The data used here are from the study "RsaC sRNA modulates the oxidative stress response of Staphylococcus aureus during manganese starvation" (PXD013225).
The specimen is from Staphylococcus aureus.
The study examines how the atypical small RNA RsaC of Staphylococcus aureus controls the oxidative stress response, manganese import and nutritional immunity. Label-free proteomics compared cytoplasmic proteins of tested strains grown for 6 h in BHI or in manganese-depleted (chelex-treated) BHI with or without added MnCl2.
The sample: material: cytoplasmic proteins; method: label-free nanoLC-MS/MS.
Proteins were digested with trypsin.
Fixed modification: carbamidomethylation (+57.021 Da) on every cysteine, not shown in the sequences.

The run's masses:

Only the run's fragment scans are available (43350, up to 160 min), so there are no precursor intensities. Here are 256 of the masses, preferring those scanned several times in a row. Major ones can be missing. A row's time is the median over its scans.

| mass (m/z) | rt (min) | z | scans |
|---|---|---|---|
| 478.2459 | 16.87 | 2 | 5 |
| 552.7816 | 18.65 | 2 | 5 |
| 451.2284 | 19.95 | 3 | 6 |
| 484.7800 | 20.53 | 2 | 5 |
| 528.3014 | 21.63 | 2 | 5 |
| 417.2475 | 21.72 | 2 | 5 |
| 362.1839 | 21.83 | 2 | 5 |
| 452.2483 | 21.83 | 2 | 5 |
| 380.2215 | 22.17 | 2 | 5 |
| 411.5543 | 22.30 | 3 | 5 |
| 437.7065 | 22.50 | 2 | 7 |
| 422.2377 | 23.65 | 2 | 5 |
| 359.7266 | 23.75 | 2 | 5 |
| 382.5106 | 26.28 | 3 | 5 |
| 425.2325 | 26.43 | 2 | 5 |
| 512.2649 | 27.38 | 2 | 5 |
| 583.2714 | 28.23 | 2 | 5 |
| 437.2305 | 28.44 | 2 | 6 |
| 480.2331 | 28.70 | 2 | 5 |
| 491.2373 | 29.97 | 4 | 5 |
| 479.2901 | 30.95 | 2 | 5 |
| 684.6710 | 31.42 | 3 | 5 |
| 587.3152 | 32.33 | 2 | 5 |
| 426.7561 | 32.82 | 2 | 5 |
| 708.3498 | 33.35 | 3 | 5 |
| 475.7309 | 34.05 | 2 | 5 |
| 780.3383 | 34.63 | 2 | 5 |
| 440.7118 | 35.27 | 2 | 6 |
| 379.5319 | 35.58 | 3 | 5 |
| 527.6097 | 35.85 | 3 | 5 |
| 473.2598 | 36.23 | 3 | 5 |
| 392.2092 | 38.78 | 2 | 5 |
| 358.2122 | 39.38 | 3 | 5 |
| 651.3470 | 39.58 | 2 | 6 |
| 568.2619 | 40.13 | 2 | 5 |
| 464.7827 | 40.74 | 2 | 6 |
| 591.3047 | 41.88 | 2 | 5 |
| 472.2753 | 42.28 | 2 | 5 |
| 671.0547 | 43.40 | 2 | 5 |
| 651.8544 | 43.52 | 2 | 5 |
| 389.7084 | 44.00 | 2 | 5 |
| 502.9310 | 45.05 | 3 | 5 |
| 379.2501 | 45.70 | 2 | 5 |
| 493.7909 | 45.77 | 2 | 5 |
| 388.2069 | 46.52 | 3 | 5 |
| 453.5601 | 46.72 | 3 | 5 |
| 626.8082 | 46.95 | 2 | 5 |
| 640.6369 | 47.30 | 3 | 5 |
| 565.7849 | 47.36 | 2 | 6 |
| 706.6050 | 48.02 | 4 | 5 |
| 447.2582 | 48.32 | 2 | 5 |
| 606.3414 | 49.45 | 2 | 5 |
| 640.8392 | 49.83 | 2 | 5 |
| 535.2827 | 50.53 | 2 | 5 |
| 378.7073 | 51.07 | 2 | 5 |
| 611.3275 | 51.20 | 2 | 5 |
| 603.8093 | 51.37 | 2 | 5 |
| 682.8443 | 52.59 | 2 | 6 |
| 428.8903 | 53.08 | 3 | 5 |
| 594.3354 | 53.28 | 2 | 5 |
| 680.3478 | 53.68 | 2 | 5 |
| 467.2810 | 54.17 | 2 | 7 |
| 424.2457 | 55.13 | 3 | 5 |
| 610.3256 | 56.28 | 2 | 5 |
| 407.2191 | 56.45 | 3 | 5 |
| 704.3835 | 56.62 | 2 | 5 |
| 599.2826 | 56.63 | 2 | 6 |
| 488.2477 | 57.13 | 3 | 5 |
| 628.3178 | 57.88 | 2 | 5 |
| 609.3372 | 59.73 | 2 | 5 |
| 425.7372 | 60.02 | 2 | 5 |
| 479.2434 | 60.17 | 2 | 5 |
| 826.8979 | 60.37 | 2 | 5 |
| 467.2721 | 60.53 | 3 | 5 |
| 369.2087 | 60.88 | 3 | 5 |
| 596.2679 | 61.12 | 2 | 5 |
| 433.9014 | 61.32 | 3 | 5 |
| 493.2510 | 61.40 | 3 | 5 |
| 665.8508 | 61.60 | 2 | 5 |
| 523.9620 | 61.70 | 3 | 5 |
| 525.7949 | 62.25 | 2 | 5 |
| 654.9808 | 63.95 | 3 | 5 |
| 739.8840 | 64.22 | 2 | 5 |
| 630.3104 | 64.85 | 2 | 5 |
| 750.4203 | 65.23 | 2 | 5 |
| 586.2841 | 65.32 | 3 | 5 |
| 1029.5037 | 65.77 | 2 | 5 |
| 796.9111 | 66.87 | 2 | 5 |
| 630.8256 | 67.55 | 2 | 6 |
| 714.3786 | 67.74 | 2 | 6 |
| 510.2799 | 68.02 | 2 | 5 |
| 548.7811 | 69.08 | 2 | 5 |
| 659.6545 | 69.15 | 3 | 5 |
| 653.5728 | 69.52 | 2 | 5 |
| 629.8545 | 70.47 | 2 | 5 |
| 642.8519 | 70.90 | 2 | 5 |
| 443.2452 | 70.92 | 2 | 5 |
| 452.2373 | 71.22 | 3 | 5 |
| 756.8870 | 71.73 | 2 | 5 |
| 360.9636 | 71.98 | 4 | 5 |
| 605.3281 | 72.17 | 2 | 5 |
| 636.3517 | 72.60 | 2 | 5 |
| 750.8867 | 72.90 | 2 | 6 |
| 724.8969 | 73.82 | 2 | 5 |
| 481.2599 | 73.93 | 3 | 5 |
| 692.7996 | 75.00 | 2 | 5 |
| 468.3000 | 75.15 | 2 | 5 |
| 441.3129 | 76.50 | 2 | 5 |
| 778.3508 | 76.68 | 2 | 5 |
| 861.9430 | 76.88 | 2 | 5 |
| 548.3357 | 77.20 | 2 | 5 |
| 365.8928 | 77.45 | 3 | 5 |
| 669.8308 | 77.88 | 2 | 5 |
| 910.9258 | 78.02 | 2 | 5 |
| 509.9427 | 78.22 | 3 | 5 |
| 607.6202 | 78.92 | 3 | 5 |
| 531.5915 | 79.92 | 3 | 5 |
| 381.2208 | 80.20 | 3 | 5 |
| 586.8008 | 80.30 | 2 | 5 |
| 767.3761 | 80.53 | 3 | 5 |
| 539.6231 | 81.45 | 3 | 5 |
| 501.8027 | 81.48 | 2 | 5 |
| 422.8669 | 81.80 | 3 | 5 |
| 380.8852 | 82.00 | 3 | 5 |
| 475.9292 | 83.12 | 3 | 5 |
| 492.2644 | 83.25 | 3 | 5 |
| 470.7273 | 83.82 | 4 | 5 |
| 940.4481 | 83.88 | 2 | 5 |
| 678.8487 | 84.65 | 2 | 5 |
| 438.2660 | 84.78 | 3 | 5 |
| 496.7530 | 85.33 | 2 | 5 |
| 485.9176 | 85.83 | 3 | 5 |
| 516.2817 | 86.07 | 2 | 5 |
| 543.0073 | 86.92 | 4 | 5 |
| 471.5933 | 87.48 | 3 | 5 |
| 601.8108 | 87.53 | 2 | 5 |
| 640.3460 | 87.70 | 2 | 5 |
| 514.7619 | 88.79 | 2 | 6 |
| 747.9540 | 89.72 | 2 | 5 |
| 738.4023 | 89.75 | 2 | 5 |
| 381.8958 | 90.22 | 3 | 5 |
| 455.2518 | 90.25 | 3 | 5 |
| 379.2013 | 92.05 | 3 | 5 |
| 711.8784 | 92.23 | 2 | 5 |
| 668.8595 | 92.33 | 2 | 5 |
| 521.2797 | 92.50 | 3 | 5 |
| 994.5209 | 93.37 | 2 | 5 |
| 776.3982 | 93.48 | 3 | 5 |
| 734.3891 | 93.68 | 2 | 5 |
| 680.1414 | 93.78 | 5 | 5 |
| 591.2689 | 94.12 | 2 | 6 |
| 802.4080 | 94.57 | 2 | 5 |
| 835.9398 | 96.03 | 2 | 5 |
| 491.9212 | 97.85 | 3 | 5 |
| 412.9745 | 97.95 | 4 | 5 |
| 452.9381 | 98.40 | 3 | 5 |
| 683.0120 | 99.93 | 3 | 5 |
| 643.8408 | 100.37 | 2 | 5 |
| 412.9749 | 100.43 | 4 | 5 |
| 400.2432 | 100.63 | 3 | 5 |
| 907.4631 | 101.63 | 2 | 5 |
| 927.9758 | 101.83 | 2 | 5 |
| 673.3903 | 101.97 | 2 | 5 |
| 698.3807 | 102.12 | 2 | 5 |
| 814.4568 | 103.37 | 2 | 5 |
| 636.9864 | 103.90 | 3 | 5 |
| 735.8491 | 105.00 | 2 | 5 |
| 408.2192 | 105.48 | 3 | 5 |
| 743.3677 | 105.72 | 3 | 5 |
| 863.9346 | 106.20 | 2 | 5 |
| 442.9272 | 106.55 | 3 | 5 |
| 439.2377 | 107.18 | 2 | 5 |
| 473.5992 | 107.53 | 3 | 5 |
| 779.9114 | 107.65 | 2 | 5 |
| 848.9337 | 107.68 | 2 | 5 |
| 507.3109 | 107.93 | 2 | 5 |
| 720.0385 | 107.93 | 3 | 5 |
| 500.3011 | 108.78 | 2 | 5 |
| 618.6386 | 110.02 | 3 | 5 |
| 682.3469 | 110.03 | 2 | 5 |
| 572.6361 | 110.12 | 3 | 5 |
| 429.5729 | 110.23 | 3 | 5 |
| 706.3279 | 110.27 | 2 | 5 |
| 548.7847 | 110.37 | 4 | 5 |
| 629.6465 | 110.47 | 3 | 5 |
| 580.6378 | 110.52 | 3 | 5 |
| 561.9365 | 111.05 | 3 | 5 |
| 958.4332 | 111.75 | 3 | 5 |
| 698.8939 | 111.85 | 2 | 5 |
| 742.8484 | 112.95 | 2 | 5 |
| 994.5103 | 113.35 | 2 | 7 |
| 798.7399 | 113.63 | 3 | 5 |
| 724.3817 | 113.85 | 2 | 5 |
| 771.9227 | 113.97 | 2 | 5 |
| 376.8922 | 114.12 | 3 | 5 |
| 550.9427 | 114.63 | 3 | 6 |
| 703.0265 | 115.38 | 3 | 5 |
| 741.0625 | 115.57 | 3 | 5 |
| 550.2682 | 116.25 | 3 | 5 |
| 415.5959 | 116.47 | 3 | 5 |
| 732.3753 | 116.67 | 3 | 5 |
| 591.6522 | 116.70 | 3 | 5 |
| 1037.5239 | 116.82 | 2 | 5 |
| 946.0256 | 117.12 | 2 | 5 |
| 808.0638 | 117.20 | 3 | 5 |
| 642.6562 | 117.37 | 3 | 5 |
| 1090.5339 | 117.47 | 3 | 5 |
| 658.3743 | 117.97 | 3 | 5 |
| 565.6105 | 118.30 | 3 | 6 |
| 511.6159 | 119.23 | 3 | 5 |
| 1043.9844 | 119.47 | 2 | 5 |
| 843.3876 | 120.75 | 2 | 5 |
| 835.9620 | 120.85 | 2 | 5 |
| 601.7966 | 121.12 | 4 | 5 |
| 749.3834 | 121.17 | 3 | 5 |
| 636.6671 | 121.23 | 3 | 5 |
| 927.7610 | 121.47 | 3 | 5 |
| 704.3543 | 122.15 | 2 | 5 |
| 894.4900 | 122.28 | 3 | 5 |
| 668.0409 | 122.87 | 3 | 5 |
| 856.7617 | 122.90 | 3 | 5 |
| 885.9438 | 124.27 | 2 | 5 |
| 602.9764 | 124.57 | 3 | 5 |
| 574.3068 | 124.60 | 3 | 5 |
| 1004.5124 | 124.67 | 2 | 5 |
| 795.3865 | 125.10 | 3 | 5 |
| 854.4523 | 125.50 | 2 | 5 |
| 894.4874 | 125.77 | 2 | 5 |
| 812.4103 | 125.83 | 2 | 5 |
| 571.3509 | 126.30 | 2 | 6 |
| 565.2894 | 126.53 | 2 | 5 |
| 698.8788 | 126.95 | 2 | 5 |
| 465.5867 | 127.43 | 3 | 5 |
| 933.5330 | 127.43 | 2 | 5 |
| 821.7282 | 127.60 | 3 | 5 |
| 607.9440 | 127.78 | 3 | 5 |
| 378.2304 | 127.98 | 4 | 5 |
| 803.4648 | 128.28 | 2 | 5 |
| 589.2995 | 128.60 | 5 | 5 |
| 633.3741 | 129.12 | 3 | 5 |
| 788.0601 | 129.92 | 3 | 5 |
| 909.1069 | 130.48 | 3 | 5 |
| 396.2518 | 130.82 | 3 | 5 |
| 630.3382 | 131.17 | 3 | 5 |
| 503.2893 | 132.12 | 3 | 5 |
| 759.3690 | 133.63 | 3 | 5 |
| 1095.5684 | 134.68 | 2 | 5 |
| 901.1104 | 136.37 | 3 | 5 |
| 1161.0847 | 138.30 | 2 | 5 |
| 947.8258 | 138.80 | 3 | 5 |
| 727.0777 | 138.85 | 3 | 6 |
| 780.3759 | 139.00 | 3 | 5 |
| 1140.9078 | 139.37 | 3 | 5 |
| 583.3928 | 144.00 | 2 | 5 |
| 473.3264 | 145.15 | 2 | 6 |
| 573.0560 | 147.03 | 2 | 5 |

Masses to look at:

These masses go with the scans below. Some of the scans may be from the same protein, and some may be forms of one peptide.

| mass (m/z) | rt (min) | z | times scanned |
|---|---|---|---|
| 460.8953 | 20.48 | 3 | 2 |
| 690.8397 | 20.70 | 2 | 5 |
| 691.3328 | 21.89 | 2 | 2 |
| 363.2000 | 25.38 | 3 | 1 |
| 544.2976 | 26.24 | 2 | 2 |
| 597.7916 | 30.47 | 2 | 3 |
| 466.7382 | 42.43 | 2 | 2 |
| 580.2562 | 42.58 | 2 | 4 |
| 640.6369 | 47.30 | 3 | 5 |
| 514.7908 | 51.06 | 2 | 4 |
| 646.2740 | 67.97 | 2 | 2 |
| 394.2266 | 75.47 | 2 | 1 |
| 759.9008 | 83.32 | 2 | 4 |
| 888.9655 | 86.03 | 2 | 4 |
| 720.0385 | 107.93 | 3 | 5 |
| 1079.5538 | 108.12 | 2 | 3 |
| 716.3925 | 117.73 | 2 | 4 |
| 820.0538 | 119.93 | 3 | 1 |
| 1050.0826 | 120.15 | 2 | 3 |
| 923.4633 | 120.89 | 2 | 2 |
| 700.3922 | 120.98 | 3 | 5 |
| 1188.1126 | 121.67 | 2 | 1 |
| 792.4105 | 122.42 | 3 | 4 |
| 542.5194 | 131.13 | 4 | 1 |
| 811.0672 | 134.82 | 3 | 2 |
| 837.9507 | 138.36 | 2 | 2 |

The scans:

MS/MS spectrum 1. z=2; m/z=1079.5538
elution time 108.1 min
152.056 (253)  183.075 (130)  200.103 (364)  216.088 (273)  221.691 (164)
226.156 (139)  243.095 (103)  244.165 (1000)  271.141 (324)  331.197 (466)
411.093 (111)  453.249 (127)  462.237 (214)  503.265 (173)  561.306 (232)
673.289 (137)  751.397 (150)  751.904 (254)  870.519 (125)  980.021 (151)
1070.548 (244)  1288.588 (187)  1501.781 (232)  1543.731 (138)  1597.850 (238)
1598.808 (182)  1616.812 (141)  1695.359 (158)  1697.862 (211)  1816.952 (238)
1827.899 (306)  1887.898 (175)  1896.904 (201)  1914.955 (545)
Fragment annotation: 183.08 b2-NH3 | 200.10 b2 | 226.16 y2-H2O | 244.17 y2 | 271.14 b3 | 331.20 y3 | 462.24 y4 | 561.31 y5 | 751.40 y13(2+) | 751.90 y13(2+) iso1 | 870.52 y8 | 980.02 y18(2+) | 1070.55 precursor-H2O(2+) | 1288.59 b12 | 1501.78 y13 | 1598.81 y14-H2O | 1616.81 y14 | 1816.95 y16 | 1827.90 b17 | 1896.90 b18-H2O | 1914.96 b18
Possible peptides:
- AQAASLDSEQMRPLVVMSPK	0.99
From: 2-oxoglutarate dehydrogenase E1 component (odhA, P0C601)

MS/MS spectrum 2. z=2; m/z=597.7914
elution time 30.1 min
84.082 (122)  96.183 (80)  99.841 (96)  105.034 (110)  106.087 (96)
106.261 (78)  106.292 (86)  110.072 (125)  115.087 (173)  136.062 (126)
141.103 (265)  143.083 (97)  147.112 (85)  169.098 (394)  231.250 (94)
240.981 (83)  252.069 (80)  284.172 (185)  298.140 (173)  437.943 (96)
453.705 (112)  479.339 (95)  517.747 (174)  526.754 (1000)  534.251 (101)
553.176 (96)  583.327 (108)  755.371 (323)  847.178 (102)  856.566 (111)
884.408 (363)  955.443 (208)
Fragment annotation: 84.08 imm. K-NH3 | 110.07 imm. H | 115.09 a2 | 141.10 int AP-CO | 143.08 b2 | 147.11 y1 | 169.10 int AP | 284.17 y2 | 298.14 int PAE | 517.75 y10-H2O(2+) | 526.75 y10(2+) | 583.33 y5 | 755.37 y7 | 884.41 y8 | 955.44 y9
Possible peptides:
- AAPAEGDGEIHK	0.99
From: 2-oxoglutarate dehydrogenase E1 component (odhA, P0C601)

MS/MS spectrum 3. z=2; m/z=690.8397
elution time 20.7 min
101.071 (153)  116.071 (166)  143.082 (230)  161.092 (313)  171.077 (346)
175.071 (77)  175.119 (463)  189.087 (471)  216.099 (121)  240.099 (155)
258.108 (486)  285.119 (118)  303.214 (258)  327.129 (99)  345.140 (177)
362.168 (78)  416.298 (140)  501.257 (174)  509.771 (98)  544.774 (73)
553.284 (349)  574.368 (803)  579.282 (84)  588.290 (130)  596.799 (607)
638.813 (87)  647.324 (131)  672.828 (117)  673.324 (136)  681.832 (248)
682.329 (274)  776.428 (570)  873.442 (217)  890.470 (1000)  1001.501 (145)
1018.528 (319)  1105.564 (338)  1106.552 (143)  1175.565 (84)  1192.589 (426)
Fragment annotation: 101.07 imm. Q | 161.09 a2 | 171.08 b2-H2O | 175.07 int SS | 175.12 y1 | 189.09 b2 | 216.10 int SQ | 258.11 b3-H2O | 303.21 y2 | 345.14 b4-H2O | 416.30 y3 | 501.26 y9-NH3(2+) | 509.77 y9(2+) | 544.77 y10-NH3(2+) | 553.28 y10(2+) | 574.37 y5 | 588.29 y11-NH3(2+) | 596.80 y11(2+) | 638.81 y12-NH3(2+) | 647.32 y12(2+) | 681.83 precursor-H2O(2+) | 682.33 precursor-NH3(2+) | 776.43 y7 | 873.44 y8-NH3 | 890.47 y8 | 1001.50 y9-NH3 | 1018.53 y9 | 1105.56 y10 | 1175.57 y11-NH3 | 1192.59 y11
Possible peptides:
- STSSQNSDGTIKR	0.99
From: 2-oxoglutarate dehydrogenase E1 component (odhA, P0C601)

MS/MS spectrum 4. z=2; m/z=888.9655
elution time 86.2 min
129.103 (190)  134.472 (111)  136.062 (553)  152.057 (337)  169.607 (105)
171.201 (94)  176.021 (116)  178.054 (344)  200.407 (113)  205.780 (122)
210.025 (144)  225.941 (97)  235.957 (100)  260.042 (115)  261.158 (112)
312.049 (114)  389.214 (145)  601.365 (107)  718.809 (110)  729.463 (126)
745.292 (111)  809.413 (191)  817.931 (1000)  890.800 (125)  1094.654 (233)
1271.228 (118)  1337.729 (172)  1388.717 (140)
Against scan 2, this peptide measures about 582.35 Da heavier. Moved by the same mass, divided by the ion's charge: that scan's y1 to 729.46 (y6 here), y7 to 1337.73 (y12 here), y10(2+) to 817.93 (y15(2+) here).
Fragment annotation: 129.10 y1-H2O | 261.16 y2 | 389.21 y3 | 601.37 y5 | 729.46 y6 | 809.41 y15-NH3(2+) | 817.93 y15(2+) | 1337.73 y12 | 1388.72 b14
Possible peptides:
- AAPAEGDGEIHKLVQNK	0.90
From: 2-oxoglutarate dehydrogenase E1 component (odhA, P0C601)

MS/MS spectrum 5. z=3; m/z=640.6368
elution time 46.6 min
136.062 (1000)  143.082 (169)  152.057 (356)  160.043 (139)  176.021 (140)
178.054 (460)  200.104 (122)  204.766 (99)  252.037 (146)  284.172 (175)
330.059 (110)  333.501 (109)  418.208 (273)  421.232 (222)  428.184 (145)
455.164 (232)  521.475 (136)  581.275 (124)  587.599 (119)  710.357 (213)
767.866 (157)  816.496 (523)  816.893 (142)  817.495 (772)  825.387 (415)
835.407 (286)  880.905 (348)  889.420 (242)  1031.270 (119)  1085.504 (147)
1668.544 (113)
Fragment annotation: 143.08 b2 | 200.10 int AGA | 284.17 y2 | 418.21 y7(2+) | 421.23 y3 | 710.36 y13(2+) | 767.87 y14(2+) | 825.39 y15(2+) | 835.41 y7 | 880.91 y16-NH3(2+) | 889.42 y16(2+) | 1085.50 b11
Possible peptides:
- AAQDDTQRAGAPTTDHHK	0.90
From: 2-oxoglutarate dehydrogenase E1 component (odhA, P0C601)

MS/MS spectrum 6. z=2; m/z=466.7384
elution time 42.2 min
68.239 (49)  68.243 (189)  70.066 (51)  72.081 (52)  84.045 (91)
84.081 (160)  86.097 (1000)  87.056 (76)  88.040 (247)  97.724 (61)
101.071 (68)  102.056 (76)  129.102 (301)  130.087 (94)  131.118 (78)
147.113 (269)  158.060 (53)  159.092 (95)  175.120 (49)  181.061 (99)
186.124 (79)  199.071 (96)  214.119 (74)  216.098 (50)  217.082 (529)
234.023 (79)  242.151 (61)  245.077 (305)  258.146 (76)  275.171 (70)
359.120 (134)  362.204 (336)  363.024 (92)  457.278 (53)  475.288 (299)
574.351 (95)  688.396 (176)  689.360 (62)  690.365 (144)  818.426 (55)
Fragment annotation: 72.08 imm. V | 84.05 imm. E-H2O | 84.08 imm. K-NH3 | 86.10 imm. L/I | 87.06 imm. N | 88.04 a1 | 101.07 imm. Q | 102.06 imm. E | 129.10 y1-H2O | 130.09 y1-NH3 | 147.11 y1 | 186.12 int NV-CO | 214.12 int NV | 216.10 int SQ | 217.08 a2 | 245.08 b2 | 258.15 y2-NH3 | 275.17 y2 | 359.12 b3 | 362.20 y3 | 457.28 y4-H2O | 475.29 y4 | 574.35 y5 | 688.40 y6
Possible peptides:
- DENVLSQK	0.99
From: Ribulose-5-phosphate reductase (gutB_5, A0A0D1EYX3)

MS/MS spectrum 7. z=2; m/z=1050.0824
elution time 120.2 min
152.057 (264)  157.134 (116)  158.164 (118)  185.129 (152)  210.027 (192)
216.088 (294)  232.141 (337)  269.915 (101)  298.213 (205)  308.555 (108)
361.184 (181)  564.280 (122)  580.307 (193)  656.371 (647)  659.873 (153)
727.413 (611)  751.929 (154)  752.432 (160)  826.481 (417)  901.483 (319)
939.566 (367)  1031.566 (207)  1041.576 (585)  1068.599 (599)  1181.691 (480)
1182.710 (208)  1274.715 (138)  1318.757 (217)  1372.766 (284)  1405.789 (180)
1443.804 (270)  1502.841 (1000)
Fragment annotation: 157.13 a2 | 185.13 b2 | 232.14 y2 | 298.21 b3 | 361.18 y3 | 564.28 int PSHLE | 580.31 b6-NH3 | 656.37 y6 | 659.87 y12(2+) | 727.41 y7 | 751.93 y14(2+) | 752.43 y14(2+) iso1 | 826.48 y8 | 901.48 y17(2+) | 939.57 y9 | 1031.57 b10 | 1041.58 precursor-NH3(2+) | 1068.60 y10 | 1181.69 y11 | 1318.76 y12 | 1372.77 b13 | 1405.79 y13 | 1443.80 b14 | 1502.84 y14
Possible peptides:
- IALANNPSHLEIVAPVVEGR	0.99
From: 2-oxoglutarate dehydrogenase E1 component (odhA, P0C601)

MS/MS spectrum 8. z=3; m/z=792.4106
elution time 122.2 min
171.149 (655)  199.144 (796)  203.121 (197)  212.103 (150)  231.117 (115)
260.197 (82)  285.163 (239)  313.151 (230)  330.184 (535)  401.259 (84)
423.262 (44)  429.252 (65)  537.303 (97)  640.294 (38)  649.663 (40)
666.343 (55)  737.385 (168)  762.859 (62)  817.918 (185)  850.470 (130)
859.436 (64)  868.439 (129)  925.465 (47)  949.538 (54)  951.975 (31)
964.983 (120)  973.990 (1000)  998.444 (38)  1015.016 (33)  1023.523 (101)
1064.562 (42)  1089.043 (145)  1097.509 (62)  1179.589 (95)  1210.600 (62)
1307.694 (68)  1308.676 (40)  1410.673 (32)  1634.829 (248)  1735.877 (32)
Fragment annotation: 171.15 a2 | 199.14 b2 | 203.12 int VM-CO | 212.10 int PN | 231.12 int VM | 260.20 y2 | 313.15 int PNT | 330.18 b3 | 401.26 a4 | 423.26 y3 | 429.25 b4 | 537.30 y4 | 640.29 int PNTPTE | 666.34 y5 | 737.39 y6 | 817.92 y14(2+) | 850.47 y7 | 859.44 y15-H2O(2+) | 868.44 y15(2+) | 925.47 y16(2+) | 949.54 y8 | 964.98 y17-H2O(2+) | 973.99 y17(2+) | 1015.02 y18-NH3(2+) | 1023.52 y18(2+) | 1064.56 y9 | 1089.04 y19(2+) | 1179.59 y10 | 1307.69 y11 | 1634.83 y14 | 1735.88 y15
Possible peptides:
- VVMVPNTPTEKDDVIAENYLK	0.99
From: Ribulose-5-phosphate reductase (gutB_5, A0A0D1EYX3)

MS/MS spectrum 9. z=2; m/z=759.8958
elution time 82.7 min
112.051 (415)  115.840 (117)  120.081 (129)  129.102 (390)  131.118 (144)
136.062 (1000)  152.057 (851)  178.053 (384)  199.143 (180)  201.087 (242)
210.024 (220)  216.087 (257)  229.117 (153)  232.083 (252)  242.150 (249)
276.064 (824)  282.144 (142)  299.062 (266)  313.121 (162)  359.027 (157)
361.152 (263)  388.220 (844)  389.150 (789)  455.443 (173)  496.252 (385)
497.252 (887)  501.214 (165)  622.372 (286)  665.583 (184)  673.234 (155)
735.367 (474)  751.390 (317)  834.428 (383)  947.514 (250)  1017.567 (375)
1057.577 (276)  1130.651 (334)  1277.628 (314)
Fragment annotation: 129.10 y1-H2O | 242.15 b2 | 388.22 y4 | 735.37 y7 | 751.39 precursor-NH3(2+) | 834.43 y8 | 947.51 y9 | 1277.63 y12
Possible peptides:
- LQDNTLVSPYPGSK	0.90
From: Cytosolic protein (ACR79_07000, A0A1D4B6X5)

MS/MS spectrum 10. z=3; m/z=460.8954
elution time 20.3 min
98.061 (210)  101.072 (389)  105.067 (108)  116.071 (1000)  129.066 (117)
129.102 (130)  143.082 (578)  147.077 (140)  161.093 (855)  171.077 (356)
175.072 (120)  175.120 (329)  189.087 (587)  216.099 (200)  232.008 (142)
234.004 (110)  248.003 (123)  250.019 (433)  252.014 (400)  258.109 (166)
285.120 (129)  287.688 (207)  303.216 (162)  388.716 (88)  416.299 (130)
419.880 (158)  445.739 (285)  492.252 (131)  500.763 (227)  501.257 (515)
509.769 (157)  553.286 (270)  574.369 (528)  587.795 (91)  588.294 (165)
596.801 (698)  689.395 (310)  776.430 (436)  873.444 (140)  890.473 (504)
Same neutral mass as scan 3, at another charge and at about the same time. The peaks in common include that scan's y2, y3, y5, y7, y8, y9(2+), y10(2+) and y11(2+).
Fragment annotation: 101.07 imm. Q | 147.08 int SS-CO | 161.09 a2 | 171.08 b2-H2O | 175.07 int SS | 175.12 y1 | 189.09 b2 | 216.10 int SQ | 258.11 b3-H2O | 287.69 y5(2+) | 303.22 y2 | 388.72 y7(2+) | 416.30 y3 | 445.74 y8(2+) | 500.76 y9-H2O(2+) | 501.26 y9-NH3(2+) | 509.77 y9(2+) | 553.29 y10(2+) | 574.37 y5 | 587.80 y11-H2O(2+) | 588.29 y11-NH3(2+) | 596.80 y11(2+) | 689.40 y6 | 776.43 y7 | 873.44 y8-NH3 | 890.47 y8
Possible peptides:
- STSSQNSDGTIKR	0.99
From: 2-oxoglutarate dehydrogenase E1 component (odhA, P0C601)

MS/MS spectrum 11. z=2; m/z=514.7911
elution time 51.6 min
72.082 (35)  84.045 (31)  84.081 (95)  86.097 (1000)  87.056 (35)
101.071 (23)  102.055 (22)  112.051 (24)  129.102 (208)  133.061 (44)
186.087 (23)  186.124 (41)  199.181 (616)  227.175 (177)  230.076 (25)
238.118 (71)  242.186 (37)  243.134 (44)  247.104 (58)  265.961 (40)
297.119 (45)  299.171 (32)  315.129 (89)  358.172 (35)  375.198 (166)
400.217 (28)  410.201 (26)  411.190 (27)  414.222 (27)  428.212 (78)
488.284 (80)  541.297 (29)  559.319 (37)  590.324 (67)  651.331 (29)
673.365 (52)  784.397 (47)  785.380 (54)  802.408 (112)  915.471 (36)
Fragment annotation: 84.05 imm. E-H2O | 84.08 imm. K-NH3 | 86.10 imm. L/I | 87.06 imm. N | 102.06 imm. E | 133.06 y1 | 186.09 int NA | 199.18 a2 | 227.18 b2 | 230.08 y2-NH3 | 242.19 int LK | 243.13 int IE | 247.10 y2 | 297.12 int ENA-H2O | 299.17 int NAL | 315.13 int ENA | 358.17 y3-NH3 | 375.20 y3 | 428.21 int IENA | 488.28 y4 | 541.30 b5 | 559.32 y5 | 673.37 y6 | 784.40 y7-H2O | 785.38 y7-NH3 | 802.41 y7
Possible peptides:
- IIENALKNN	0.99
From: 2-oxoglutarate dehydrogenase E1 component (odhA, P0C601)

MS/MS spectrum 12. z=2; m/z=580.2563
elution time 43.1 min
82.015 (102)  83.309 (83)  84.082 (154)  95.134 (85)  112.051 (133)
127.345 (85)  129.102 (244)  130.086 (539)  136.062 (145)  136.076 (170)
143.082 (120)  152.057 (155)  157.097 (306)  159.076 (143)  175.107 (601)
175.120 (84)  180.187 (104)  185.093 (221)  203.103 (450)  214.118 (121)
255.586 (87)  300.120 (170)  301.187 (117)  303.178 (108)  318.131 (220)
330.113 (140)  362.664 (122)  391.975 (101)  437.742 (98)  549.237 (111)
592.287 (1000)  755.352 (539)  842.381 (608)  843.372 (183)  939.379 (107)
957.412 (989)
Fragment annotation: 136.08 imm. Y | 159.08 int GT | 175.11 a2 | 175.12 y1 | 185.09 b2-H2O | 203.10 b2 | 300.12 b3-H2O | 303.18 y2 | 318.13 b3 | 592.29 y5 | 755.35 y6 | 842.38 y7 | 957.41 y8
Possible peptides:
- TTDSYGTMQR	0.99
From: 2-oxoglutarate dehydrogenase E1 component (odhA, P0C601)

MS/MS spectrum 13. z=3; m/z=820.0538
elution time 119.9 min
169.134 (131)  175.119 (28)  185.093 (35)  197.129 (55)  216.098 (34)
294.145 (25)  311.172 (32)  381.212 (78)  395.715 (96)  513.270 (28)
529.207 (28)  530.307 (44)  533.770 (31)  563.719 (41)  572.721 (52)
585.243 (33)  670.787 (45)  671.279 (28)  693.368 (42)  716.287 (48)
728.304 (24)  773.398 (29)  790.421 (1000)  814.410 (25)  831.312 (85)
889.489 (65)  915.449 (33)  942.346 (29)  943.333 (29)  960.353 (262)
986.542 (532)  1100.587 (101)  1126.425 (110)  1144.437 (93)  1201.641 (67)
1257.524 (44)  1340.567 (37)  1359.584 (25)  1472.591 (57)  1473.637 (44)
Fragment annotation: 169.13 int PV-CO | 175.12 y1 | 185.09 int PS | 197.13 int PV | 216.10 int TN | 311.17 int NPV | 395.72 y6(2+) | 513.27 int PSITN | 529.21 b9(2+) | 530.31 y4 | 563.72 b10-H2O(2+) | 572.72 b10(2+) | 585.24 b5 | 670.79 b12-H2O(2+) | 671.28 b12-NH3(2+) | 693.37 y5 | 716.29 b6 | 773.40 y6-NH3 | 790.42 y6 | 831.31 b7 | 889.49 y7 | 942.35 b8-H2O | 943.33 b8-NH3 | 960.35 b8 | 986.54 y8 | 1100.59 y9 | 1126.43 b10-H2O | 1144.44 b10 | 1201.64 y10 | 1257.52 b11 | 1340.57 b12-H2O
Possible peptides:
- FGHNEMDEPSITNPVPYQNIR	0.99
From: 2-oxoglutarate dehydrogenase E1 component (odhA, P0C601)

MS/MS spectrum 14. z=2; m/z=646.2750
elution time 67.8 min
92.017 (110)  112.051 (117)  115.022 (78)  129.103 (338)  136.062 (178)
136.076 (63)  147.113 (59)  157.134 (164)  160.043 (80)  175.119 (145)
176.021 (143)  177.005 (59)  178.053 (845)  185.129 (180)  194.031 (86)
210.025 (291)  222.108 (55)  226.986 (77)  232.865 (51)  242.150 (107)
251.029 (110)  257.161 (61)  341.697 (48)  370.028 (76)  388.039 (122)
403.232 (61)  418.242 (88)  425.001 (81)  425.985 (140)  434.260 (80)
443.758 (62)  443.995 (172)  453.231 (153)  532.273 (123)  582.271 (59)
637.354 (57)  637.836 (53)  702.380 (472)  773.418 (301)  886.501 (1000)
Fragment annotation: none
Possible peptides: unknown

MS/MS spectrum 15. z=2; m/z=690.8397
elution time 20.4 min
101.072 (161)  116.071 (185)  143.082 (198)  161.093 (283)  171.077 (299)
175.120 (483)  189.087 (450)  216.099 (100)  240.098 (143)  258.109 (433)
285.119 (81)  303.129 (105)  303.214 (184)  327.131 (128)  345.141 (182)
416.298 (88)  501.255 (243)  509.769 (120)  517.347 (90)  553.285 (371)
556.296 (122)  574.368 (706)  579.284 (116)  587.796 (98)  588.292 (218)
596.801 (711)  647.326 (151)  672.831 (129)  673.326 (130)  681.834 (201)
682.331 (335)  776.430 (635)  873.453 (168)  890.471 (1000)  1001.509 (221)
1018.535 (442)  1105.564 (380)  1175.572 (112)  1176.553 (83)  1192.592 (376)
Same precursor as scan 3 and at about the same time. The peaks in common include that scan's y8, y9, y9(2+), y10, y10(2+), y11, y11(2+) and y12(2+).
Fragment annotation: 101.07 imm. Q | 161.09 a2 | 171.08 b2-H2O | 175.12 y1 | 189.09 b2 | 216.10 int SQ | 258.11 b3-H2O | 285.12 int SSQ-H2O | 303.13 int SSQ | 303.21 y2 | 345.14 b4-H2O | 416.30 y3 | 501.26 y9-NH3(2+) | 509.77 y9(2+) | 517.35 y4 | 553.29 y10(2+) | 574.37 y5 | 587.80 y11-H2O(2+) | 588.29 y11-NH3(2+) | 596.80 y11(2+) | 647.33 y12(2+) | 681.83 precursor-H2O(2+) | 682.33 precursor-NH3(2+) | 776.43 y7 | 873.45 y8-NH3 | 890.47 y8 | 1001.51 y9-NH3 | 1018.54 y9 | 1105.56 y10 | 1175.57 y11-NH3 | 1192.59 y11
Possible peptides:
- STSSQNSDGTIKR	0.99
From: 2-oxoglutarate dehydrogenase E1 component (odhA, P0C601)

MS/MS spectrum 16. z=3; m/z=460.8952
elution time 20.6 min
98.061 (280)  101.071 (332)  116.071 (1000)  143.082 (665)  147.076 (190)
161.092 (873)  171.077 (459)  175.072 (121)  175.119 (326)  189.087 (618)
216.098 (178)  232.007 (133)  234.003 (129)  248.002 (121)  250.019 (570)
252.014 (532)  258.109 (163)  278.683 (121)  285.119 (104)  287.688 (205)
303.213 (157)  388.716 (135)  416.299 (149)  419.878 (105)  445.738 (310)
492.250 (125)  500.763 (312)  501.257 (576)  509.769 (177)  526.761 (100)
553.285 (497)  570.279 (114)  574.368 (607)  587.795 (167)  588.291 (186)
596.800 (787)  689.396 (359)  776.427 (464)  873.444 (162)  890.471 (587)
The same precursor as scan 10 and at about the same time. Shared peaks include scan 10's y6, y7, y7(2+), y8, y8(2+), y9(2+), y10(2+) and y11(2+).
Fragment annotation: 101.07 imm. Q | 147.08 int SS-CO | 161.09 a2 | 171.08 b2-H2O | 175.07 int SS | 175.12 y1 | 189.09 b2 | 216.10 int SQ | 258.11 b3-H2O | 278.68 y5-H2O(2+) | 287.69 y5(2+) | 303.21 y2 | 388.72 y7(2+) | 416.30 y3 | 445.74 y8(2+) | 500.76 y9-H2O(2+) | 501.26 y9-NH3(2+) | 509.77 y9(2+) | 553.29 y10(2+) | 574.37 y5 | 587.80 y11-H2O(2+) | 588.29 y11-NH3(2+) | 596.80 y11(2+) | 689.40 y6 | 776.43 y7 | 873.44 y8-NH3 | 890.47 y8
Possible peptides:
- STSSQNSDGTIKR	0.99
From: 2-oxoglutarate dehydrogenase E1 component (odhA, P0C601)

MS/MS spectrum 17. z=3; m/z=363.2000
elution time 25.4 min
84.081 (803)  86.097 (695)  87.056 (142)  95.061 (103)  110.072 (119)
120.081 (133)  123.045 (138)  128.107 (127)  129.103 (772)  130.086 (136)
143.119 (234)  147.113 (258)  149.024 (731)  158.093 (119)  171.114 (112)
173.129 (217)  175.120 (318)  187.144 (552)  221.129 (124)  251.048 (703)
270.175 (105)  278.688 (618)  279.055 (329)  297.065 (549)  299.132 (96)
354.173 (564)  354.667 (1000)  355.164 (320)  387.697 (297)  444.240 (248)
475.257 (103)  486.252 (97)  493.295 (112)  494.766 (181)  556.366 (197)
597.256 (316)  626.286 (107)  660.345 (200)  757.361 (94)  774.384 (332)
Fragment annotation: 84.08 imm. K-NH3 | 86.10 imm. L/I | 87.06 imm. N | 158.09 y1-NH3 | 173.13 a2 | 175.12 y1 | 387.70 y6(2+) | 444.24 y7(2+) | 486.25 y8-NH3(2+) | 494.77 y8(2+) | 660.35 y5 | 757.36 y6-NH3 | 774.38 y6
Possible peptides:
- VTLNNNEKR	0.99
From: 2-oxoglutarate dehydrogenase E1 component (odhA, P0C601)

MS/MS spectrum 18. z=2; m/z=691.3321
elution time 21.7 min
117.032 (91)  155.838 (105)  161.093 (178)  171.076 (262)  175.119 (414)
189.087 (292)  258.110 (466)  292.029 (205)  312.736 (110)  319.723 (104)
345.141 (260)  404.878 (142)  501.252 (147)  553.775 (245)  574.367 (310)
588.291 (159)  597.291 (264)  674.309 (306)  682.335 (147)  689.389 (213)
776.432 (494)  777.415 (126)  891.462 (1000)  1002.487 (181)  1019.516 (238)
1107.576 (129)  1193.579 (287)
Relative to scan 3, the neutral mass is about 0.98 Da heavier. Recurring here: scan 3's b2, y1, y5 and y7. Shifted by that mass, divided by the ion's charge: that scan's y8 to 891.46, y9 to 1019.52, y10(2+) to 553.78, y11 to 1193.58, y11(2+) to 597.29.
Fragment annotation: 161.09 a2 | 171.08 b2-H2O | 175.12 y1 | 189.09 b2 | 258.11 b3-H2O | 345.14 b4-H2O | 501.25 y9-H2O(2+) | 553.78 y10(2+) | 574.37 y5 | 588.29 y11-H2O(2+) | 597.29 y11(2+) | 682.34 precursor-H2O(2+) | 689.39 y6 | 776.43 y7 | 891.46 y8 | 1002.49 y9-NH3 | 1019.52 y9 | 1193.58 y11
Possible peptides:
- STSSQN[+0.9840]SDGTIKR	0.98
From: 2-oxoglutarate dehydrogenase E1 component (odhA, P0C601)

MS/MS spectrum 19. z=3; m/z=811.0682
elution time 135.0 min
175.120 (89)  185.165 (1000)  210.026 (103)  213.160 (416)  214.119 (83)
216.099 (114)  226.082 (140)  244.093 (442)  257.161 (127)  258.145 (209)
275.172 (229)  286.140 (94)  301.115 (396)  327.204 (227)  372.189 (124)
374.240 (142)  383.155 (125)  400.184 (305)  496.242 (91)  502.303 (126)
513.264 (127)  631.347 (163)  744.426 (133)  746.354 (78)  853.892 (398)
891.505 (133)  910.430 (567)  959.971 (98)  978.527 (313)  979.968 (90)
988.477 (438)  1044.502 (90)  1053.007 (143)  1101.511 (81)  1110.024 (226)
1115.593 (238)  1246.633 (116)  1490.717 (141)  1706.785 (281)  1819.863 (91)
Fragment annotation: 185.17 a2 | 213.16 b2 | 214.12 int VN | 216.10 int NE-CO | 226.08 int NE-H2O | 244.09 int NE | 257.16 y2-H2O | 258.15 y2-NH3 | 275.17 y2 | 286.14 int EGV | 301.12 int NEG | 327.20 b3 | 374.24 y3 | 400.18 int VNEG | 496.24 b5-NH3 | 502.30 y4 | 513.26 b5 | 631.35 y5 | 744.43 y6 | 853.89 y14(2+) | 891.51 y7 | 910.43 y15(2+) | 959.97 y16(2+) | 978.53 y8 | 979.97 y17-NH3(2+) | 988.48 y17(2+) | 1044.50 y18-NH3(2+) | 1053.01 y18(2+) | 1101.51 y19-NH3(2+) | 1110.02 y19(2+) | 1115.59 y9 | 1246.63 y10 | 1490.72 y12 | 1706.79 y14 | 1819.86 y15
Possible peptides:
- LVNEGVISEDEMHSFIEQVQK	0.99
From: 2-oxoglutarate dehydrogenase E1 component (odhA, P0C601)

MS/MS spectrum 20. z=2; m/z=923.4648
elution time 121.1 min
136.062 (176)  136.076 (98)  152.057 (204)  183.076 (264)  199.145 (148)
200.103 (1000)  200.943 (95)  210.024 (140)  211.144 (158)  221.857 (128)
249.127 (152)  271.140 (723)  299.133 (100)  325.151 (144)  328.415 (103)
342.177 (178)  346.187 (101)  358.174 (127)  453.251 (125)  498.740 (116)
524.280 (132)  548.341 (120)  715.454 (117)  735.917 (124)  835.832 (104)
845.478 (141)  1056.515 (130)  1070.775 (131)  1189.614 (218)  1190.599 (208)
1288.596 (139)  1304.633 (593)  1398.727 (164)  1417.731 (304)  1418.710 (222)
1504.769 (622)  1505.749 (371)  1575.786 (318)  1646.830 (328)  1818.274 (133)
Against scan 1, the neutral mass is about 312.18 Da lighter. Shared peaks include that scan's b2, b3 and b12. Shifted by that mass: that scan's y5 to 249.13 (y2 here), y13 to 1189.61 (y10 here), y14 to 1304.63 (y11 here), y16 to 1504.77 (y13 here).
Fragment annotation: 183.08 b2-NH3 | 199.15 int VV | 200.10 b2 | 211.14 int PL | 249.13 y2 | 271.14 b3 | 325.15 b4-NH3 | 342.18 b4 | 358.17 int QAAS | 524.28 b6-H2O | 845.48 y7 | 1189.61 y10 | 1288.60 b12 | 1304.63 y11 | 1417.73 y12 | 1504.77 y13 | 1575.79 y14 | 1646.83 y15
Possible peptides:
- AQAASLDSEQMRPLVVM	0.99
From: 2-oxoglutarate dehydrogenase E1 component (odhA, P0C601)

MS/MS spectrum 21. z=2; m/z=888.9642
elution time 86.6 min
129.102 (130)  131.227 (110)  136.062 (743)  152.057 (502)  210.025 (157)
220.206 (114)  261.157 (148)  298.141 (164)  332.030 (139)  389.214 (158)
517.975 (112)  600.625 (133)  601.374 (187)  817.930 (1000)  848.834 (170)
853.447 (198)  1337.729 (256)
The same precursor as scan 4 and at about the same time. Shared peaks include scan 4's y2, y3, y5, y12 and y15(2+).
Fragment annotation: 129.10 y1-H2O | 261.16 y2 | 298.14 int PAE | 389.21 y3 | 601.37 y5 | 817.93 y15(2+) | 853.45 y16(2+) | 1337.73 y12
Possible peptides:
- AAPAEGDGEIHKLVQNK	0.90
From: 2-oxoglutarate dehydrogenase E1 component (odhA, P0C601)

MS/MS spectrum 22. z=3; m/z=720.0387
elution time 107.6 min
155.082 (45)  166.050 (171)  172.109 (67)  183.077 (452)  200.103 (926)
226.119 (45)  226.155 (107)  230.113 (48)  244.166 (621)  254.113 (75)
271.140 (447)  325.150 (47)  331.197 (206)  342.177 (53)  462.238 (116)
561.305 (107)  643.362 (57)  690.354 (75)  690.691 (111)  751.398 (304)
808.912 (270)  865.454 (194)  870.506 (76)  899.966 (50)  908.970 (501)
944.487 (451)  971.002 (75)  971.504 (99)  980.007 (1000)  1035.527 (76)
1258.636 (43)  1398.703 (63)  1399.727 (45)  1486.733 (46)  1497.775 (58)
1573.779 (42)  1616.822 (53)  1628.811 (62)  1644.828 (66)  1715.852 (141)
Same neutral mass as scan 1, at another charge. The peaks in common include scan 1's y2, y3, y4, y5, y8, y13(2+), y14 and y18(2+).
Fragment annotation: 172.11 a2 | 183.08 b2-NH3 | 200.10 b2 | 226.16 y2-H2O | 230.11 int AAS | 244.17 y2 | 254.11 b3-NH3 | 271.14 b3 | 325.15 b4-NH3 | 331.20 y3 | 342.18 b4 | 462.24 y4 | 561.31 y5 | 643.36 y11(2+) | 751.40 y13(2+) | 808.91 y14(2+) | 865.45 y15(2+) | 870.51 y8 | 899.97 y16-H2O(2+) | 908.97 y16(2+) | 944.49 y17(2+) | 971.00 y18-H2O(2+) | 971.50 y18-H2O(2+) iso1 | 980.01 y18(2+) | 1035.53 y19-NH3(2+) | 1616.82 y14
Possible peptides:
- AQAASLDSEQMRPLVVMSPK	0.99
From: 2-oxoglutarate dehydrogenase E1 component (odhA, P0C601)

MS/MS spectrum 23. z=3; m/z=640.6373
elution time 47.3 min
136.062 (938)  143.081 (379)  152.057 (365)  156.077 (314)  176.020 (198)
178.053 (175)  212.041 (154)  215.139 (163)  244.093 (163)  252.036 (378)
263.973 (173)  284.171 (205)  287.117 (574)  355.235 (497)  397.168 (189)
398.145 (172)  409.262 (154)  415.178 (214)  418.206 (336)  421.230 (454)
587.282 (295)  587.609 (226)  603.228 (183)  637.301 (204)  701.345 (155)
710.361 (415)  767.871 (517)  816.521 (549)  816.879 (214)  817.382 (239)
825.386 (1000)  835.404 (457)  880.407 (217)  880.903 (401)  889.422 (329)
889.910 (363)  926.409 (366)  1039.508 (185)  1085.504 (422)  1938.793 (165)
The same precursor as scan 5. Shared peaks include that scan's y2, y3, y7, y7(2+), y13(2+), y14(2+), y15(2+) and y16(2+).
Fragment annotation: 143.08 b2 | 244.09 int QD | 284.17 y2 | 418.21 y7(2+) | 421.23 y3 | 637.30 y5 | 701.35 y13-H2O(2+) | 710.36 y13(2+) | 767.87 y14(2+) | 816.88 y15-NH3(2+) | 817.38 y15-NH3(2+) iso1 | 825.39 y15(2+) | 835.40 y7 | 880.41 y16-H2O(2+) | 880.90 y16-NH3(2+) | 889.42 y16(2+) | 1085.50 b11
Possible peptides:
- AAQDDTQRAGAPTTDHHK	0.90
From: 2-oxoglutarate dehydrogenase E1 component (odhA, P0C601)

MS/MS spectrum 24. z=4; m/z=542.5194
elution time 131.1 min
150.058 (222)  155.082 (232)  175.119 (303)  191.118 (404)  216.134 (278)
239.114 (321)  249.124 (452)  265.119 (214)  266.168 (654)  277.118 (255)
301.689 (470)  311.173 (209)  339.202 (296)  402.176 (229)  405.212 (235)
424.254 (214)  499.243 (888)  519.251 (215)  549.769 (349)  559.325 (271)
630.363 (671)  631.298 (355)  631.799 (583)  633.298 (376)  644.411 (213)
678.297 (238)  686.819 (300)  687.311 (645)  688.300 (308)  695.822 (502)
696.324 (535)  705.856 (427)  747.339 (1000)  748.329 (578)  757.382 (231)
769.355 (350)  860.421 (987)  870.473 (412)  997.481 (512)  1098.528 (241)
Fragment annotation: 155.08 int GP | 175.12 y1 | 239.11 int TH | 249.12 int FE-CO | 265.12 int YT | 277.12 int FE | 339.20 int GPIA | 402.18 int YTH | 405.21 y3 | 499.24 y8(2+) | 519.25 y4 | 549.77 y9(2+) | 559.33 b5 | 630.36 b6 | 631.30 y10(2+) | 633.30 y5 | 686.82 y11-H2O(2+) | 687.31 y11-NH3(2+) | 695.82 y11(2+) | 696.32 y11(2+) iso1 | 747.34 y6 | 769.36 y12(2+) | 860.42 y7 | 997.48 y8 | 1098.53 y9
Possible peptides:
- YKGPIAFEYTHINNNTER	0.99
From: 2-oxoglutarate dehydrogenase E1 component (odhA, P0C601)

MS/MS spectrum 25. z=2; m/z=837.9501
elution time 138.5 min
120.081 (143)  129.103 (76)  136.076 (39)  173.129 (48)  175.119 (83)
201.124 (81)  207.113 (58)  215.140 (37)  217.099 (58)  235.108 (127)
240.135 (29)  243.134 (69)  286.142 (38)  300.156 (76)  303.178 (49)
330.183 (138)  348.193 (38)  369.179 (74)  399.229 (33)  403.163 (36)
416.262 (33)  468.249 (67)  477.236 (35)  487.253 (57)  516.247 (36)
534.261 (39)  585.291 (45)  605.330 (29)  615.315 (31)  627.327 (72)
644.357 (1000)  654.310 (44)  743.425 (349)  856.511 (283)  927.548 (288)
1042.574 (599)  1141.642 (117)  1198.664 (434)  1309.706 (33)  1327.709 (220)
Fragment annotation: 120.08 imm. F | 173.13 int SI-CO | 175.12 y1 | 201.12 int SI | 207.11 a2 | 215.14 int IE-CO | 217.10 b2-H2O | 235.11 b2 | 243.13 int IE | 286.14 int EGV | 300.16 int IEG | 303.18 y2 | 330.18 b3-H2O | 348.19 b3 | 416.26 y3 | 477.24 b4 | 516.25 b5-H2O | 534.26 b5 | 615.32 b6-H2O | 627.33 y5-NH3 | 644.36 y5 | 743.43 y6 | 856.51 y7 | 927.55 y8 | 1042.57 y9 | 1141.64 y10 | 1198.66 y11 | 1309.71 y12-H2O | 1327.71 y12
Possible peptides:
- FSIEGVDALVPMLQR	0.99
From: 2-oxoglutarate dehydrogenase E1 component (odhA, P0C601)

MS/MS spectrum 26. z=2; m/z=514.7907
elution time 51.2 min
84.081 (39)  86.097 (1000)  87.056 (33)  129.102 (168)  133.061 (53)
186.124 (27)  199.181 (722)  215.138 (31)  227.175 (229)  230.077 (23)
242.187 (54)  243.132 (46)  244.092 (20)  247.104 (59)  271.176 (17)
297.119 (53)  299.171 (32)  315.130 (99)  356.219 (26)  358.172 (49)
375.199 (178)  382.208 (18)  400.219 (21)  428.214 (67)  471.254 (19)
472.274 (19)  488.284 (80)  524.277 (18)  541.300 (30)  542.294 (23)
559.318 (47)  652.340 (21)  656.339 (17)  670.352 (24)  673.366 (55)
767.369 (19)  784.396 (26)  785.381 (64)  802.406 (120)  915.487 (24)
The same precursor as scan 11 and at about the same time. The peaks in common include scan 11's b5, y1, y2, y3, y4, y5, y6 and y7.
Fragment annotation: 84.08 imm. K-NH3 | 86.10 imm. L/I | 87.06 imm. N | 133.06 y1 | 199.18 a2 | 215.14 int IE-CO | 227.18 b2 | 230.08 y2-NH3 | 242.19 int LK | 243.13 int IE | 244.09 int EN | 247.10 y2 | 297.12 int ENA-H2O | 299.17 int NAL | 315.13 int ENA | 356.22 b3 | 358.17 y3-NH3 | 375.20 y3 | 428.21 int IENA | 471.25 y4-NH3 | 488.28 y4 | 524.28 b5-NH3 | 541.30 b5 | 542.29 y5-NH3 | 559.32 y5 | 656.34 y6-NH3 | 673.37 y6 | 784.40 y7-H2O | 785.38 y7-NH3 | 802.41 y7 | 915.49 y8
Possible peptides:
- IIENALKNN	0.99
From: 2-oxoglutarate dehydrogenase E1 component (odhA, P0C601)

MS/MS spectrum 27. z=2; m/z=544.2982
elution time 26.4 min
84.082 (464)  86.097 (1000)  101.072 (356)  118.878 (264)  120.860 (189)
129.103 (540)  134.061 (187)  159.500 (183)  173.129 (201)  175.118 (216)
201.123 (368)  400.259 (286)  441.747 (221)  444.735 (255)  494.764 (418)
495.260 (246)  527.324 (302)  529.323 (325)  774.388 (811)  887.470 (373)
Same neutral mass as scan 17, at another charge. The peaks in common include scan 17's y1, y6 and y8(2+).
Fragment annotation: 84.08 imm. K-NH3 | 86.10 imm. L/I | 173.13 a2 | 175.12 y1 | 201.12 b2 | 494.76 y8(2+) | 774.39 y6 | 887.47 y7
Possible peptides:
- VTLNNNEKR	0.98
From: 2-oxoglutarate dehydrogenase E1 component (odhA, P0C601)

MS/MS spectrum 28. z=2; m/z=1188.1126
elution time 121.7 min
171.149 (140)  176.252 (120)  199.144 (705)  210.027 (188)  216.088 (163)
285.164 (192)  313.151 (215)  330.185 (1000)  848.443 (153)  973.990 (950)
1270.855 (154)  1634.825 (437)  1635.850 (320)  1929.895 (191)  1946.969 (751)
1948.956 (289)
Same neutral mass as scan 8, in a different charge state. Shared peaks include scan 8's b2, b3, y14 and y17(2+).
Fragment annotation: 171.15 a2 | 199.14 b2 | 313.15 int PNT | 330.19 b3 | 973.99 y17(2+) | 1634.83 y14 | 1946.97 y17
Possible peptides:
- VVMVPNTPTEKDDVIAENYLK	0.60
From: Ribulose-5-phosphate reductase (gutB_5, A0A0D1EYX3), if the peptide is right

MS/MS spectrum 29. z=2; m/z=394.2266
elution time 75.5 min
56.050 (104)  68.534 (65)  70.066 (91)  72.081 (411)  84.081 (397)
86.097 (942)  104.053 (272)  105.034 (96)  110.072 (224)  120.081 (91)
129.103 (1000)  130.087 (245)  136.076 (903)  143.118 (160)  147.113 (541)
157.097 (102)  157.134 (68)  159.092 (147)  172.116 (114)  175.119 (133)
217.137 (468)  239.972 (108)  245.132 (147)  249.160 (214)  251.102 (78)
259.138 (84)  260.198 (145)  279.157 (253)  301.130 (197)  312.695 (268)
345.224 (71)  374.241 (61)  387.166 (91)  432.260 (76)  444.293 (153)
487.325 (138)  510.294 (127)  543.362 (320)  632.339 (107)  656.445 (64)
Fragment annotation: 84.08 imm. K-NH3 | 86.10 imm. L/I | 110.07 imm. H | 129.10 y1-H2O | 130.09 y1-NH3 | 136.08 imm. Y | 147.11 y1 | 260.20 y2 | 301.13 b2 | 312.70 y6(2+) | 374.24 y4 | 487.33 y5
Possible peptides:
- YHLGGIK	0.99
From: 2-oxoglutarate dehydrogenase E1 component (odhA, P0C601)
Further peaks fit a co-eluting peptide: MLVVAVR, 2+, precursor 394.25. Ions: 175.12 y1 | 245.13 b2 | 345.22 y3 | 444.29 y4 | 543.36 y5 | 656.45 y6

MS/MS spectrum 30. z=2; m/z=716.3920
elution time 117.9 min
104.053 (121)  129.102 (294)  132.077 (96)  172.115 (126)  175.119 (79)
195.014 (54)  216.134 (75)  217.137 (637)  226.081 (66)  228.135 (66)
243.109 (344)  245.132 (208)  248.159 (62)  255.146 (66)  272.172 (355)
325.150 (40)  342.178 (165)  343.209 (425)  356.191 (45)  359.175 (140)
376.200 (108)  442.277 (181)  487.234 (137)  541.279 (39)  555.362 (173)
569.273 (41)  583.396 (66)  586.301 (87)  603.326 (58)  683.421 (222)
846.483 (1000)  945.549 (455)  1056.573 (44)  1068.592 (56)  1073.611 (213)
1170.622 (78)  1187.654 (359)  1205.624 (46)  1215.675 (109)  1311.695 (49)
Fragment annotation: 104.05 imm. M | 175.12 y1 | 217.14 a2 | 228.14 int IN | 243.11 int NQ | 245.13 b2 | 255.15 y2-NH3 | 272.17 y2 | 342.18 int NQV | 343.21 y3 | 356.19 int INQ | 359.18 b3 | 442.28 y4 | 487.23 b4 | 555.36 y5 | 569.27 b5-NH3 | 586.30 b5 | 683.42 y6 | 846.48 y7 | 945.55 y8 | 1073.61 y9 | 1170.62 y10-NH3 | 1187.65 y10
Possible peptides:
- MINQVYQLVAPR	0.99
From: Ribulose-5-phosphate reductase (gutB_5, A0A0D1EYX3)

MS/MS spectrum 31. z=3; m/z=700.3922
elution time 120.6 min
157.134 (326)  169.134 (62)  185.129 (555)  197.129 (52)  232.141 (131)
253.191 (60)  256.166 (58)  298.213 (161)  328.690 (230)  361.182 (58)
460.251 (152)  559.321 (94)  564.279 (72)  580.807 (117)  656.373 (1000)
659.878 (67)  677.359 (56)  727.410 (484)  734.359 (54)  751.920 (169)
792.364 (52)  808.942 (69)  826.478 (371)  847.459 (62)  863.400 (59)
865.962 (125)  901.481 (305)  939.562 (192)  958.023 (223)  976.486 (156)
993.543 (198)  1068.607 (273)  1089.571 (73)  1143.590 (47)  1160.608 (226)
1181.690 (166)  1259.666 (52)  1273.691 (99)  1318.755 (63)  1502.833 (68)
The same neutral mass as scan 7, in a different charge state and at about the same time. Shared peaks include that scan's y9, y10, y11, y12, y12(2+), y14, y14(2+) and y17(2+).
Fragment annotation: 157.13 a2 | 169.13 int PV-CO | 185.13 b2 | 197.13 int PV | 232.14 y2 | 256.17 int ALA | 298.21 b3 | 328.69 y6(2+) | 361.18 y3 | 460.25 y4 | 559.32 y5 | 564.28 int PSHLE | 580.81 b11(2+) | 656.37 y6 | 659.88 y12(2+) | 677.36 b7-NH3 | 727.41 y7 | 751.92 y14(2+) | 808.94 y15(2+) | 826.48 y8 | 865.96 y16(2+) | 901.48 y17(2+) | 939.56 y9 | 958.02 y18(2+) | 993.54 y19(2+) | 1068.61 y10 | 1143.59 b11-NH3 | 1160.61 b11 | 1181.69 y11 | 1273.69 b12 | 1318.76 y12 | 1502.83 y14
Possible peptides:
- IALANNPSHLEIVAPVVEGR	0.99
From: 2-oxoglutarate dehydrogenase E1 component (odhA, P0C601)

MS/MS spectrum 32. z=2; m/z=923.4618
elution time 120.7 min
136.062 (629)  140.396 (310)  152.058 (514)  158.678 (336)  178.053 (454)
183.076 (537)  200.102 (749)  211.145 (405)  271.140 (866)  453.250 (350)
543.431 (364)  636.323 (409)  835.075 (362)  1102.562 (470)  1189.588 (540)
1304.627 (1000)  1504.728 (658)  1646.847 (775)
The same precursor as scan 20 and at about the same time. Shared peaks include that scan's b2, b3, y10, y11 and y15.
Fragment annotation: 183.08 b2-NH3 | 200.10 b2 | 211.15 int PL | 271.14 b3 | 1102.56 y9 | 1189.59 y10 | 1304.63 y11 | 1504.73 y13 | 1646.85 y15
Possible peptides:
- AQAASLDSEQMRPLVVM	0.90
From: 2-oxoglutarate dehydrogenase E1 component (odhA, P0C601)

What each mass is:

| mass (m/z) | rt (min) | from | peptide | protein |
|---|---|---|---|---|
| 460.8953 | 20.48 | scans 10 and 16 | STSSQNSDGTIKR | odhA |
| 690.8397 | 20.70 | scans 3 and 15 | STSSQNSDGTIKR | odhA |
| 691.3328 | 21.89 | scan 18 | STSSQN[+0.9840]SDGTIKR | odhA |
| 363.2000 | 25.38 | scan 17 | VTLNNNEKR | odhA |
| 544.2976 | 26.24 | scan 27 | VTLNNNEKR | odhA |
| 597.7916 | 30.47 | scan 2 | AAPAEGDGEIHK | odhA |
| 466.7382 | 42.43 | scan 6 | DENVLSQK | Ribulose-5-phosphate reductase (A0A0D1EYX3) |
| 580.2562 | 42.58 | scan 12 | TTDSYGTMQR | odhA |
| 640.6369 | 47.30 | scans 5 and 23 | AAQDDTQRAGAPTTDHHK | odhA |
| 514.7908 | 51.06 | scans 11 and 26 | IIENALKNN | odhA |
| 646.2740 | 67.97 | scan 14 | unknown | - |
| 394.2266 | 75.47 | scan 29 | YHLGGIK | odhA |
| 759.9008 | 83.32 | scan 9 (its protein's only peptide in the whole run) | LQDNTLVSPYPGSK | Cytosolic protein (A0A1D4B6X5) (rests on one peptide) |
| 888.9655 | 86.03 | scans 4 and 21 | AAPAEGDGEIHKLVQNK | odhA |
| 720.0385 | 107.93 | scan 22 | AQAASLDSEQMRPLVVMSPK | odhA |
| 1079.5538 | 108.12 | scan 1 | AQAASLDSEQMRPLVVMSPK | odhA |
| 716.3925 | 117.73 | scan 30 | MINQVYQLVAPR | Ribulose-5-phosphate reductase (A0A0D1EYX3) |
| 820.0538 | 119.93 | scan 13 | FGHNEMDEPSITNPVPYQNIR | odhA |
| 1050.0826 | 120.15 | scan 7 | IALANNPSHLEIVAPVVEGR | odhA |
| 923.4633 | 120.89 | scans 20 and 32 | AQAASLDSEQMRPLVVM | odhA |
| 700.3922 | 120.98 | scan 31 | IALANNPSHLEIVAPVVEGR | odhA |
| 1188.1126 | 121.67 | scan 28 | VVMVPNTPTEKDDVIAENYLK (uncertain) | Ribulose-5-phosphate reductase (A0A0D1EYX3), if the peptide is right |
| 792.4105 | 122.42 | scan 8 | VVMVPNTPTEKDDVIAENYLK | Ribulose-5-phosphate reductase (A0A0D1EYX3) |
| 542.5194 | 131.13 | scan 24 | YKGPIAFEYTHINNNTER | odhA |
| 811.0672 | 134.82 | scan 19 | LVNEGVISEDEMHSFIEQVQK | odhA |
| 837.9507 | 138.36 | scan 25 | FSIEGVDALVPMLQR | odhA |

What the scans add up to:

- Scans 1, 2, 3, 4, 5, 7, 10, 11, 12, 13, 15, 16, 17, 18, 19, 20, 21, 22, 23, 24, 25, 26, 27, 29, 31 and 32: 15 peptides of 2-oxoglutarate dehydrogenase E1 component (odhA, P0C601). These scans cover residues 59-71, 145-162, 175-183, 209-223, 291-327, 330-347, 456-476, 489-509, 761-780 and 907-932 of its 932 residues.
- Scans 6, 8 and 30: 3 peptides of Ribulose-5-phosphate reductase (gutB_5, A0A0D1EYX3). These scans cover residues 1-12, 50-57 and 84-104 of its 341 residues. Scan 28 may belong here too.